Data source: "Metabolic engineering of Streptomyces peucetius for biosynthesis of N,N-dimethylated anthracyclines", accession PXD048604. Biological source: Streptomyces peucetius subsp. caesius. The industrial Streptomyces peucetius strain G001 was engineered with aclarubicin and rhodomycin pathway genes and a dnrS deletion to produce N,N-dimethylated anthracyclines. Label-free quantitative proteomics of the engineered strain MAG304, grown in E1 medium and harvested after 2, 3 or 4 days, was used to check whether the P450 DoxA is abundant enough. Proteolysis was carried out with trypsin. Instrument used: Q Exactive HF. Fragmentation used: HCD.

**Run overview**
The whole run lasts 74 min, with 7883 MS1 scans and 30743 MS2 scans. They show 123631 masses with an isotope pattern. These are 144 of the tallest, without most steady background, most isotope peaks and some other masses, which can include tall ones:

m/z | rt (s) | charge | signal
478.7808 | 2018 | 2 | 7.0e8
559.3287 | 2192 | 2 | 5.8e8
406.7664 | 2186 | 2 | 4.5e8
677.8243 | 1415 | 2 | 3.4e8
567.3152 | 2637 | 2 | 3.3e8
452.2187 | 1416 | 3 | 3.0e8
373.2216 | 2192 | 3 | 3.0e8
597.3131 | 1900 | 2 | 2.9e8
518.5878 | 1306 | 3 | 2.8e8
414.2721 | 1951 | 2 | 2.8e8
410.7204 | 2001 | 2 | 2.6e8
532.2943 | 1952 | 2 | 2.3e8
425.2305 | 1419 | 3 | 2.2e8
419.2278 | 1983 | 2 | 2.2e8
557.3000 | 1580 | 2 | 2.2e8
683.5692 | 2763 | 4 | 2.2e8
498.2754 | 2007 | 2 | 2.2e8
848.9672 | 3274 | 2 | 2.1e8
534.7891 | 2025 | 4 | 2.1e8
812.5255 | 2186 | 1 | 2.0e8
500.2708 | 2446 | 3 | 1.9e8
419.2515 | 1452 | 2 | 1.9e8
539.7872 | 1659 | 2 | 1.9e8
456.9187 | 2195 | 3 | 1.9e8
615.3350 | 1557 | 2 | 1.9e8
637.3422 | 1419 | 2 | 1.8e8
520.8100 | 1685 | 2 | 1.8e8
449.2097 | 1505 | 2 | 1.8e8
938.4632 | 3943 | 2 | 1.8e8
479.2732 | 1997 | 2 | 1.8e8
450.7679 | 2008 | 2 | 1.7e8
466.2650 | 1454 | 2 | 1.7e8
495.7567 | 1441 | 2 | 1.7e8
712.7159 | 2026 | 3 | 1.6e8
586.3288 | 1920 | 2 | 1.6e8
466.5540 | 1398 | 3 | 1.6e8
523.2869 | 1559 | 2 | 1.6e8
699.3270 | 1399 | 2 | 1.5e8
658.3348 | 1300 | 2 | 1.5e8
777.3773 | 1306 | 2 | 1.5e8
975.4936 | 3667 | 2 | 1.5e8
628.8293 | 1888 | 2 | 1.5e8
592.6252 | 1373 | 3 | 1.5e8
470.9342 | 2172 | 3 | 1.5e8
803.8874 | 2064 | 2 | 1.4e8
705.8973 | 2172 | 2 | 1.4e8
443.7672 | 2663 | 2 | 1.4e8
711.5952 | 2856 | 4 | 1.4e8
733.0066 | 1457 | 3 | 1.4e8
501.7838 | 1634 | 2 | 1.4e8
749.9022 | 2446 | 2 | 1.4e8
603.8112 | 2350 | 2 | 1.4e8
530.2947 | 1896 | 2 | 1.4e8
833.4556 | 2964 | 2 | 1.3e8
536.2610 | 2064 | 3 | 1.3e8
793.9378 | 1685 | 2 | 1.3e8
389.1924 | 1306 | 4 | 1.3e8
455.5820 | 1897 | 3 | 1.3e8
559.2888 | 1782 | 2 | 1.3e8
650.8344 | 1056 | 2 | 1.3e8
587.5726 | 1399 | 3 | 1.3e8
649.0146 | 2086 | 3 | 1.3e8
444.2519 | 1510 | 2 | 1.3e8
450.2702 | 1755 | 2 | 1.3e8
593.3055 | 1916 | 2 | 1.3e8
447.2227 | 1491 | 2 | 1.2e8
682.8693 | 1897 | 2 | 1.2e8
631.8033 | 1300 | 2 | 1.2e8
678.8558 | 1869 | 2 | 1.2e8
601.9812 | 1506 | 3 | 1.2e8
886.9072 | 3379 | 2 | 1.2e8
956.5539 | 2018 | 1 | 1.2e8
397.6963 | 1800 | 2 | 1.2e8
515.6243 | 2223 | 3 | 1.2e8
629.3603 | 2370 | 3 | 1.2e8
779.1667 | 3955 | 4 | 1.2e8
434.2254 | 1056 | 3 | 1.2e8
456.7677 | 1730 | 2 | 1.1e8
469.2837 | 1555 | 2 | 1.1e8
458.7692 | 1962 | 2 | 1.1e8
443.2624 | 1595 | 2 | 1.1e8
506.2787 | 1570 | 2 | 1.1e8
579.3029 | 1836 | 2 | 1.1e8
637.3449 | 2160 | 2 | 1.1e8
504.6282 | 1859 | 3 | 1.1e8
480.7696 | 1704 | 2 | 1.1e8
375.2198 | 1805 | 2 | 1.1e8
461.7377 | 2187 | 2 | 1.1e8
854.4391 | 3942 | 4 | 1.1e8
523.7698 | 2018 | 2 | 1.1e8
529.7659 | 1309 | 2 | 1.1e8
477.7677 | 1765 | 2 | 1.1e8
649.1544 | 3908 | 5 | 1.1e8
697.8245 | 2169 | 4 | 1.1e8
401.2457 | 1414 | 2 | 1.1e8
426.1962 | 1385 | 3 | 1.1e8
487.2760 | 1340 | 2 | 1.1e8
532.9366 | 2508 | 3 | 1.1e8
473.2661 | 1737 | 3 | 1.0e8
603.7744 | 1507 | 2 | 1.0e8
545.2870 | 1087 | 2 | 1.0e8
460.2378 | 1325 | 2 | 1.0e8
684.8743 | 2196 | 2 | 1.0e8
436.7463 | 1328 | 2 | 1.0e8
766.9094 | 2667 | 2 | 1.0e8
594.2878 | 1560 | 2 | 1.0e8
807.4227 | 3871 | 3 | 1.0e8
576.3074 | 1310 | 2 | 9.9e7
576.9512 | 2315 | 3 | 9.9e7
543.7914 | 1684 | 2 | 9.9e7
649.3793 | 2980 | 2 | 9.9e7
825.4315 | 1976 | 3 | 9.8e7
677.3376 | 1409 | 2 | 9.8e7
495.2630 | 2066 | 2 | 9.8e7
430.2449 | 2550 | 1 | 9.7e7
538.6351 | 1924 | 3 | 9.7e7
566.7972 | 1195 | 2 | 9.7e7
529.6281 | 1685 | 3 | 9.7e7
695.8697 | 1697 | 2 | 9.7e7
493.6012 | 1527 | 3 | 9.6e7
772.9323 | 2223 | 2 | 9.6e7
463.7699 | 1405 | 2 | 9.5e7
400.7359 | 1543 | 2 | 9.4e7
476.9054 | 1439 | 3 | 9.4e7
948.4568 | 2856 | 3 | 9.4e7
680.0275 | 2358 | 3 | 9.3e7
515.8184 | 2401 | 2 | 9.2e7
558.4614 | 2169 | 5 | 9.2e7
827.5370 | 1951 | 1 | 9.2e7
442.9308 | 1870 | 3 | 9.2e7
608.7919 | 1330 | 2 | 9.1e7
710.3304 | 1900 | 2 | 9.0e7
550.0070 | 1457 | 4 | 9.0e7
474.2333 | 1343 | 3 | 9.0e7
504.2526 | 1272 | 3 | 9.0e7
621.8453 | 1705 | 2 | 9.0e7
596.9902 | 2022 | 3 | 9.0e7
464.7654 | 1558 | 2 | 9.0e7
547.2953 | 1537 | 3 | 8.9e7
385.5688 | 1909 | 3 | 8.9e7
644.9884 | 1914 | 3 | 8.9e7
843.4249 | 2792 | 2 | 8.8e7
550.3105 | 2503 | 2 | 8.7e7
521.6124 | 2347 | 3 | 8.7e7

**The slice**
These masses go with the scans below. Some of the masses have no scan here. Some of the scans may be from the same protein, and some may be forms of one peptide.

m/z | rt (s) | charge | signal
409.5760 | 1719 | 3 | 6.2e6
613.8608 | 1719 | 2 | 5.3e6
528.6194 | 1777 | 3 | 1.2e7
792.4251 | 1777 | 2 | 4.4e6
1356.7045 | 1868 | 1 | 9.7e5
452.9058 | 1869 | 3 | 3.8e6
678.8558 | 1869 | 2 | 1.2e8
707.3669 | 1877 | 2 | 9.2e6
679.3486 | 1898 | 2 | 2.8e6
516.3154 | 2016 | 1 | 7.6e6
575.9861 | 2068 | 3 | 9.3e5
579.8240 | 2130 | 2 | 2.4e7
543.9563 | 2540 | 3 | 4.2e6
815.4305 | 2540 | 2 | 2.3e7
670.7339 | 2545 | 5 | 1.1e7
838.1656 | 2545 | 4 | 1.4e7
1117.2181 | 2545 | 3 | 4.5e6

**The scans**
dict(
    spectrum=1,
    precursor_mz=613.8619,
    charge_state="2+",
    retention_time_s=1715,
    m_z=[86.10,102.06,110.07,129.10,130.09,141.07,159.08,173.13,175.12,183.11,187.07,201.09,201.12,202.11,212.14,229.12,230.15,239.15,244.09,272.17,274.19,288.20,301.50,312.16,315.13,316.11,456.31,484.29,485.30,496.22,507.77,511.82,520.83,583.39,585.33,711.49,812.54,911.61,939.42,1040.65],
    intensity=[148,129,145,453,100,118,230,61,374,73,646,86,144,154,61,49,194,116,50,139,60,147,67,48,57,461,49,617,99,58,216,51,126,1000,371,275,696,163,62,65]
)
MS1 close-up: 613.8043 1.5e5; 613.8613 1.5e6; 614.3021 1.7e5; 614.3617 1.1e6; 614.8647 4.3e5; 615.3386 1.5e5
Match: GEEVTKPLVVR
Probability: 0.99
From: Succinate--CoA ligase [ADP-forming] subunit beta (sucC, A0ABY6IA98)
Ion assignments: y1 (175.12), y2 (274.19), y5 (583.39), y6 (711.49), y7 (812.54), y8 (911.61), y8^2+ (456.31), y9 (1040.65), y9^2+ (520.83), b2 (187.07), b3 (316.11), y9-H2O^2+ (511.82), a2 (159.08), int(VT-CO) (173.13), int(VT-H2O) (183.11), int(VT) (201.12), int(TK-H2O) (212.14), int(EV) (229.12), int(TK) (230.15), L/I immonium (86.10), E immonium (102.06)

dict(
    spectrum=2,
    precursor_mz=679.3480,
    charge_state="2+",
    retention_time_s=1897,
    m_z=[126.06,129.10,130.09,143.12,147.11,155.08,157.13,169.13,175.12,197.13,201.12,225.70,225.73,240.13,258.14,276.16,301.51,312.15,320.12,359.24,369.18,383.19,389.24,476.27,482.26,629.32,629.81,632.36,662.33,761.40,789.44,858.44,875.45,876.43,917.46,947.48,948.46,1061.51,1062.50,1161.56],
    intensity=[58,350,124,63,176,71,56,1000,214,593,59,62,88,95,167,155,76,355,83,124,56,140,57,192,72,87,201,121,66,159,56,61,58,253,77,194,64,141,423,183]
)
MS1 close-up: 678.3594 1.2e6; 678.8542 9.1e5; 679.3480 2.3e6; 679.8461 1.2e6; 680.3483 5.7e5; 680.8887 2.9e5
Match: VPVDAN[Deamidated]EGVSIEK
Probability: 0.98
From: Succinate--CoA ligase [ADP-forming] subunit beta (sucC, A0ABY6IA98)
Ion assignments: y1 (147.11), y2 (276.16), y3 (389.24), y4 (476.27), y6 (632.36), y7 (761.40), y8 (876.43), y9 (947.48), y10 (1062.50), y11 (1161.56), y12^2+ (629.81), b2 (197.13), b5 (482.26), y1-H2O (129.10), y1-NH3 (130.09), y2-H2O (258.14), y8-H2O (858.44), a2 (169.13), int(SI) (201.12), int(PVD) (312.15), int(PVDA) (383.19)

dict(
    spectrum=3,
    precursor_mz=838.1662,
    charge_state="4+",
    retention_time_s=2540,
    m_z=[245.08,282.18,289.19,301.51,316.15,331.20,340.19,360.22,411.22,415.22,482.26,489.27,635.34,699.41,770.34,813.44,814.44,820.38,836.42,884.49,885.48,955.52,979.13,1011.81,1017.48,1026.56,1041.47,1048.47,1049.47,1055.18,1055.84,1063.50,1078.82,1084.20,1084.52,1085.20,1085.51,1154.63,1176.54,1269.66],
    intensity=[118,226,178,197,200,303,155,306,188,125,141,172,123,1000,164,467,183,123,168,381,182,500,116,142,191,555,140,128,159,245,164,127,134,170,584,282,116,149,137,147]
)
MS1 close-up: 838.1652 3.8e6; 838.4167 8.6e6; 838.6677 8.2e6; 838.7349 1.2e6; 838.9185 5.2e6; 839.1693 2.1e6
Match: VSLDENADFRQPEHEALEDKAAANPLEAAAK
Probability: 0.90
From: Succinate--CoA ligase [ADP-forming] subunit beta (sucC, A0ABY6IA98)
Ion assignments: y3 (289.19), y4 (360.22), y5 (489.27), y7 (699.41), y8 (813.44), y9 (884.49), y10 (955.52), y11 (1026.56), y12 (1154.63), y13 (1269.66), y13^2+ (635.34), y27^3+ (979.13), y28^3+ (1017.48), y29^3+ (1055.18), y30^3+ (1084.20), b4 (415.22), b3-H2O (282.18), int(DE) (245.08), int(SLD) (316.15), int(PLE) (340.19), int(PLEA) (411.22), int(PLEAA) (482.26)

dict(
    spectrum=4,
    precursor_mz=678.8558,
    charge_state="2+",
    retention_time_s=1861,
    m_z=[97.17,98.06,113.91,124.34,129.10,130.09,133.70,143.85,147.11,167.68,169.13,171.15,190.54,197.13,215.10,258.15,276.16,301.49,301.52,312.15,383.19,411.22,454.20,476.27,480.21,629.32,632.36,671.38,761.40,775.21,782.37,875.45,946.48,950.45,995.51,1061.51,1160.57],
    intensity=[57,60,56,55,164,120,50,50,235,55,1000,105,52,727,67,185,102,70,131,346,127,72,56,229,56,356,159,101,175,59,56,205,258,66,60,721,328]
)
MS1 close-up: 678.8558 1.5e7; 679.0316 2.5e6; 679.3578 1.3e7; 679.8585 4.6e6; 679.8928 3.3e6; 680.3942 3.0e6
Compared with scan 2, the neutral mass is about 0.98 Da lighter. The peaks in common include scan 2's b2, y1, y2, y4, y6 and y7. Moved by the same mass, divided by the ion's charge: scan 2's y8 to 875.45, y9 to 946.48, y10 to 1061.51, y11 to 1160.57, y12^2+ to 629.32.
Match: VPVDANEGVSIEK
Probability: 0.99
From: Succinate--CoA ligase [ADP-forming] subunit beta (sucC, A0ABY6IA98)
Ion assignments: y1 (147.11), y2 (276.16), y4 (476.27), y6 (632.36), y7 (761.40), y8 (875.45), y9 (946.48), y10 (1061.51), y11 (1160.57), y12^2+ (629.32), b2 (197.13), b4 (411.22), b8 (782.37), y1-H2O (129.10), y1-NH3 (130.09), y2-H2O (258.15), b10-H2O (950.45), a2 (169.13), int(VD) (215.10), int(PVD) (312.15), int(PVDA) (383.19)

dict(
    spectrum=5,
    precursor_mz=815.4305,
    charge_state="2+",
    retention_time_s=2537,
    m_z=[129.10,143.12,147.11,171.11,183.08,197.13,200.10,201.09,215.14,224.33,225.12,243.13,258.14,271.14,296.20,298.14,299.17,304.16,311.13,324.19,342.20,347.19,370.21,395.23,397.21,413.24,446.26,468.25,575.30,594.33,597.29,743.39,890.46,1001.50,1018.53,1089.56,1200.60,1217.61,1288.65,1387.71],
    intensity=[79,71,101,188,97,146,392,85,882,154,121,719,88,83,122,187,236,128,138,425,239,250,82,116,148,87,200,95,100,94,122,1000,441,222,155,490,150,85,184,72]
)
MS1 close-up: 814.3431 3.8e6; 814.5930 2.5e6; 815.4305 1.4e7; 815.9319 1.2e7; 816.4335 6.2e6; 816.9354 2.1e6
Match: EIVAQAQFPAEVAEK
Probability: 0.99
From: Succinate--CoA ligase [ADP-forming] subunit beta (sucC, A0ABY6IA98)
Ion assignments: y1 (147.11), y3 (347.19), y4 (446.26), y5 (575.30), y7 (743.39), y8 (890.46), y9 (1018.53), y10 (1089.56), y11 (1217.61), y12 (1288.65), y13 (1387.71), b2 (243.13), b3 (342.20), b4 (413.24), y1-H2O (129.10), y2-H2O (258.14), y9-NH3 (1001.50), y11-NH3 (1200.60), b2-H2O (225.12), b3-H2O (324.19), b4-H2O (395.23), b6-H2O (594.33), a2 (215.14), int(VA-CO) (143.12), int(VA) (171.11), int(AE-H2O) (183.08), int(AQ) (200.10), int(AE) (201.09), int(AQA) (271.14), int(PAE) (298.14), int(VAQ) (299.17), int(VAQA) (370.21), int(PAEV) (397.21), int(PAEVA) (468.25), int(PAEVAE) (597.29)

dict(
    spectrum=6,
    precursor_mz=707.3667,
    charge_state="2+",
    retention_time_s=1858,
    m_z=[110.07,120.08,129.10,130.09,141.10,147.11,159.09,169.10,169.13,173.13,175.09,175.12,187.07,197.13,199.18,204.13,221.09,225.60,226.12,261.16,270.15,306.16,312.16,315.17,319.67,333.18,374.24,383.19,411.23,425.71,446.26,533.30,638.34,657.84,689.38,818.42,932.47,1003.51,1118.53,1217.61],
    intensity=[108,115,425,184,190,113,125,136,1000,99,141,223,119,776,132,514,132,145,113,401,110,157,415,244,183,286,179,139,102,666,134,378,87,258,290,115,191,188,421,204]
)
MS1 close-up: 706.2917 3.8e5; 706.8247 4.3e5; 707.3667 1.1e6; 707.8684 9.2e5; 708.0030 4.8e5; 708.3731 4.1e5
Compared with scan 4, the neutral mass is about 57.02 Da heavier. Shared peaks include that scan's b2, b4 and y1. Shifted by that mass: scan 4's y2 to 333.18, y4 to 533.30, y6 to 689.38, y7 to 818.42, y8 to 932.47.
Match: VPVDANEGVSIE[Carbamidomethyl]K
Probability: 0.75
From: Succinate--CoA ligase [ADP-forming] subunit beta (sucC, A0ABY6IA98), if the peptide is right
Ion assignments: y1 (147.11), y2 (333.18), y3 (446.26), y4 (533.30), y6 (689.38), y7 (818.42), y8 (932.47), y9 (1003.51), y10 (1118.53), y11 (1217.61), y12^2+ (657.84), b2 (197.13), b4 (411.23), y1-H2O (129.10), y1-NH3 (130.09), y2-H2O (315.17), a2 (169.13), int(DA) (187.07), int(PVD) (312.16), int(PVDA) (383.19)

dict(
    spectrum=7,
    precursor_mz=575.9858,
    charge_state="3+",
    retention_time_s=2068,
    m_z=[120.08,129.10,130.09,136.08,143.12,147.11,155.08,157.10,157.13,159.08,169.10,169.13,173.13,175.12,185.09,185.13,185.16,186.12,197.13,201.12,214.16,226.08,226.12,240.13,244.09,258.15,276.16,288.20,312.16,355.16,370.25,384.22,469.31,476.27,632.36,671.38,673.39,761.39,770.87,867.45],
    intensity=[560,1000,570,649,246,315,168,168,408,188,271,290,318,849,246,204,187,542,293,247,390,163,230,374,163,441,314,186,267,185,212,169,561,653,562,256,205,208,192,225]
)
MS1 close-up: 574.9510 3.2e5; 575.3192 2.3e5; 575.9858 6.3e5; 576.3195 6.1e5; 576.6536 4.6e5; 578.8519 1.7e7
Match: LAK[Carbamidomethyl]VPVDANEGVSIEK
Probability: 0.20
Next best: [Carbamidomethyl]-LAKVPVDANEGVSIEK (0.20)
The peaks do not settle the modification site.
From: Succinate--CoA ligase [ADP-forming] subunit beta (sucC, A0ABY6IA98), if the peptide is right
Ion assignments (best match): y1 (147.11), y2 (276.16), y4 (476.27), y6 (632.36), b2 (185.13), b3 (370.25), b4 (469.31), y1-H2O (129.10), y1-NH3 (130.09), y2-H2O (258.15), a2 (157.13), int(PVD) (312.16)

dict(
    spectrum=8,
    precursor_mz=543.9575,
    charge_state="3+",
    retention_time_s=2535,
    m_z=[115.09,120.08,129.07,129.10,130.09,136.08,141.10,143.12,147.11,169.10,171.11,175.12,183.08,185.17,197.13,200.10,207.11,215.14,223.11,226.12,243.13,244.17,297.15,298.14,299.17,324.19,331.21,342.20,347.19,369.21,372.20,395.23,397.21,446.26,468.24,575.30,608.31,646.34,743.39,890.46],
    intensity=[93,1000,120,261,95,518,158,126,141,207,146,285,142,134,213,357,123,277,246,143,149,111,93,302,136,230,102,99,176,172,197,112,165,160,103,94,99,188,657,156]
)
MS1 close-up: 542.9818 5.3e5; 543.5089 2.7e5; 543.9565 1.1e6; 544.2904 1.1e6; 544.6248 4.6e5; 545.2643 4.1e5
Same neutral mass as scan 5, at another charge and at about the same time. The peaks in common include that scan's b2, b3, y1, y3, y4, y5, y7 and y8.
Match: EIVAQAQFPAEVAEK
Probability: 0.99
From: Succinate--CoA ligase [ADP-forming] subunit beta (sucC, A0ABY6IA98)
Ion assignments: y1 (147.11), y3 (347.19), y4 (446.26), y5 (575.30), y6 (646.34), y7 (743.39), y7^2+ (372.20), y8 (890.46), b2 (243.13), b3 (342.20), y1-H2O (129.10), y1-NH3 (130.09), b3-H2O (324.19), b4-H2O (395.23), a2 (215.14), int(PA-CO) (141.10), int(VA-CO) (143.12), int(PA) (169.10), int(VA) (171.11), int(AQ) (200.10), int(PAE) (298.14), int(VAQ) (299.17), int(PAEV) (397.21), int(PAEVA) (468.24), F immonium (120.08)

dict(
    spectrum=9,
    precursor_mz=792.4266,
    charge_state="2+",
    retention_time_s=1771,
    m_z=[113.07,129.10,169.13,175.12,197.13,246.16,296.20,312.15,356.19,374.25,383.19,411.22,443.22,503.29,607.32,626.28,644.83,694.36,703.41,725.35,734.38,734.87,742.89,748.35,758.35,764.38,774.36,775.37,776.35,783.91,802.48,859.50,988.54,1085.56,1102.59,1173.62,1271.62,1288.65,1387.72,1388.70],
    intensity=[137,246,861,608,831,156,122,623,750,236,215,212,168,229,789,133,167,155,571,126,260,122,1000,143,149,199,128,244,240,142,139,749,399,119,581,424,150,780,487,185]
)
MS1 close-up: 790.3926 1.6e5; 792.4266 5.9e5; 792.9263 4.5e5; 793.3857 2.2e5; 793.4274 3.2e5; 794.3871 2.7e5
Compared with scan 4, this peptide measures about 227.14 Da heavier. Shared peaks include that scan's b2 and b4. Shifted by that mass: scan 4's y1 to 374.25 (y3 here), y2 to 503.29 (y4 here), y4 to 703.41 (y6 here), y6 to 859.50 (y8 here), y7 to 988.54 (y9 here).
Match: VPVDANEGVSIEKAR
Probability: 0.99
From: Succinate--CoA ligase [ADP-forming] subunit beta (sucC, A0ABY6IA98)
Ion assignments: y1 (175.12), y2 (246.16), y3 (374.25), y4 (503.29), y6 (703.41), y7 (802.48), y8 (859.50), y9 (988.54), y10 (1102.59), y11 (1173.62), y12 (1288.65), y12^2+ (644.83), y13 (1387.72), y13^2+ (694.36), y14^2+ (742.89), b2 (197.13), b3 (296.20), b4 (411.22), y10-NH3 (1085.56), y12-NH3 (1271.62), y14-NH3^2+ (734.38), a2 (169.13), precursor-NH3^2+ (783.91), int(PVD) (312.15), int(PVDA) (383.19), int(PVDANE) (626.28)

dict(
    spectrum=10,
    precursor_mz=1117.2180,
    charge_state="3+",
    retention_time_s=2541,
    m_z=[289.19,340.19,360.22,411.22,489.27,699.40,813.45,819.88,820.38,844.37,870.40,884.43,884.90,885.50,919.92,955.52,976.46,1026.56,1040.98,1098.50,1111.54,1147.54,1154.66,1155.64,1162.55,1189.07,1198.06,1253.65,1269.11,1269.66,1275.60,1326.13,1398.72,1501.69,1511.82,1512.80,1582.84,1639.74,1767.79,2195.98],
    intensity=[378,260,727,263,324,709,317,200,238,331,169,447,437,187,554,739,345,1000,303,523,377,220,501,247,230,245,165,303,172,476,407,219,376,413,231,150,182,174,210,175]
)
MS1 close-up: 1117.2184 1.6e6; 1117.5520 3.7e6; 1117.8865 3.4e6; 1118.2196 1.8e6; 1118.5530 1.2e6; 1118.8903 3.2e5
Same neutral mass as scan 3, in a different charge state and at about the same time. Shared peaks include that scan's y3, y4, y5, y7, y8, y10, y11 and y12.
Match: VSLDENADFRQPEHEALEDKAAANPLEAAAK
Probability: 0.99
From: Succinate--CoA ligase [ADP-forming] subunit beta (sucC, A0ABY6IA98)
Ion assignments: y3 (289.19), y4 (360.22), y5 (489.27), y7 (699.40), y8 (813.45), y10 (955.52), y11 (1026.56), y12 (1154.66), y14 (1398.72), y15 (1511.82), y16 (1582.84), y23^2+ (1253.65), b8 (844.37), b10 (1147.54), b11 (1275.60), b13 (1501.69), b14^2+ (819.88), b15 (1767.79), b16^2+ (919.92), b17^2+ (976.46), b18^2+ (1040.98), b19 (2195.98), b19^2+ (1098.50), b20^2+ (1162.55), b21^2+ (1198.06), b23^2+ (1269.11), b24^2+ (1326.13), b21-H2O^2+ (1189.07), precursor-NH3^3+ (1111.54), int(PLE) (340.19), int(PLEA) (411.22), b14^2+ M+1 (820.38)

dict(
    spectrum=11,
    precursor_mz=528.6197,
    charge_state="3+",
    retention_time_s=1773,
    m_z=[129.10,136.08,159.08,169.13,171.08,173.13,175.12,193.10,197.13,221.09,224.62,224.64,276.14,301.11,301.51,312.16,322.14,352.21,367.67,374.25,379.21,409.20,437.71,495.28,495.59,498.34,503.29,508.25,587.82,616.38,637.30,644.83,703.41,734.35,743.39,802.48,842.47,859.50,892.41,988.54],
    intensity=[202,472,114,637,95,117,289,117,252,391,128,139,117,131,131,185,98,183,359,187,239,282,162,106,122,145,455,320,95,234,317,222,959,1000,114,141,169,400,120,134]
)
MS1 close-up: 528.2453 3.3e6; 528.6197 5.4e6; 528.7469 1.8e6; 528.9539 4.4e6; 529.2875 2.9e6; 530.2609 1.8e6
The same neutral mass as scan 9, in a different charge state and at about the same time. Shared peaks include scan 9's y1, y3, y4, y6, y7, y8, y9 and y12^2+.
Match: VPVDANEGVSIEKAR
Probability: 0.99
From: Succinate--CoA ligase [ADP-forming] subunit beta (sucC, A0ABY6IA98)
Ion assignments: y1 (175.12), y3 (374.25), y4 (503.29), y5 (616.38), y6 (703.41), y6^2+ (352.21), y7 (802.48), y8 (859.50), y9 (988.54), y12^2+ (644.83), y14^3+ (495.59), b2 (197.13), y8-NH3 (842.47), a2 (169.13), int(DAN) (301.11), int(PVD) (312.16)

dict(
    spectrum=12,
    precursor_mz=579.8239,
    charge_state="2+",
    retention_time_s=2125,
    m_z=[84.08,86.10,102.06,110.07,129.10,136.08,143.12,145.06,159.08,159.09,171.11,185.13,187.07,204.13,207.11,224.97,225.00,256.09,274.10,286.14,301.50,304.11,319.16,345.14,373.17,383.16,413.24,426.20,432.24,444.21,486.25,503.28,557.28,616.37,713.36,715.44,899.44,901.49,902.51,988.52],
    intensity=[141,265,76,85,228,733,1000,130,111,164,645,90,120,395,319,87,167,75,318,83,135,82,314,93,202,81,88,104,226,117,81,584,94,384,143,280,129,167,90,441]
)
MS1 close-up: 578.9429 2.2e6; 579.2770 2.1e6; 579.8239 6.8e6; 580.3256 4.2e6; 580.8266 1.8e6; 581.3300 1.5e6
Match: VASGEVLALDGK
Probability: 0.50
Next best: VASGEVIALDGK (0.50)
These differ only by I and L, which have the same mass.
From: Succinate--CoA ligase [ADP-forming] subunit beta (sucC, A0ABY6IA98)
Ion assignments (best match): y2 (204.13), y3 (319.16), y4 (432.24), y5 (503.28), y6 (616.37), y7 (715.44), y9 (901.49), y10 (988.52), b2 (171.11), b5 (444.21), y1-H2O (129.10), y5-NH3 (486.25), b5-H2O (426.20), a2 (143.12), int(SG) (145.06), int(AS) (159.08), int(LA) (185.13), int(GE) (187.07), int(SGE-H2O) (256.09), int(SGE) (274.10), int(GEV) (286.14), int(ASGE) (345.14), int(SGEV) (373.17), int(EVLA) (413.24), K-NH3 immonium (84.08), L/I immonium (86.10), E immonium (102.06)

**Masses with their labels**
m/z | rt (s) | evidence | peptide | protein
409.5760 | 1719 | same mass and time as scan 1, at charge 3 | GEEVTKPLVVR | sucC
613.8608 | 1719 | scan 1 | GEEVTKPLVVR | sucC
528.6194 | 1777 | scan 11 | VPVDANEGVSIEKAR | sucC
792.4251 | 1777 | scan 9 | VPVDANEGVSIEKAR | sucC
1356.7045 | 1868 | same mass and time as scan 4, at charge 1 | VPVDANEGVSIEK | sucC
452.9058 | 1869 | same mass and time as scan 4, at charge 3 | VPVDANEGVSIEK | sucC
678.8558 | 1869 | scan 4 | VPVDANEGVSIEK | sucC
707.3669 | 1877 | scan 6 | VPVDANEGVSIE[Carbamidomethyl]K (uncertain) | sucC, if the peptide is right
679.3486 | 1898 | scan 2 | VPVDAN[Deamidated]EGVSIEK | sucC
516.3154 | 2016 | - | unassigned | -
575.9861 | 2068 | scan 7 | LAK[Carbamidomethyl]VPVDANEGVSIEK (only a guess) | sucC, if the peptide is right
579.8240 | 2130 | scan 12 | VASGEVLALDGK (I or L uncertain) | sucC
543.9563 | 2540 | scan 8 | EIVAQAQFPAEVAEK | sucC
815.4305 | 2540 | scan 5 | EIVAQAQFPAEVAEK | sucC
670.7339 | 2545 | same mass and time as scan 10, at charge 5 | VSLDENADFRQPEHEALEDKAAANPLEAAAK | sucC
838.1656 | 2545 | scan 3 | VSLDENADFRQPEHEALEDKAAANPLEAAAK | sucC
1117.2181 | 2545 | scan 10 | VSLDENADFRQPEHEALEDKAAANPLEAAAK | sucC

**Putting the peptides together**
- Scans 1, 2, 3, 4, 5, 8, 9, 10, 11 and 12: 6 peptides of Succinate--CoA ligase [ADP-forming] subunit beta (sucC, A0ABY6IA98). These scans cover residues 140-169, 197-239 and 341-351 of its 393 residues. Scans 6 and 7 may belong here too.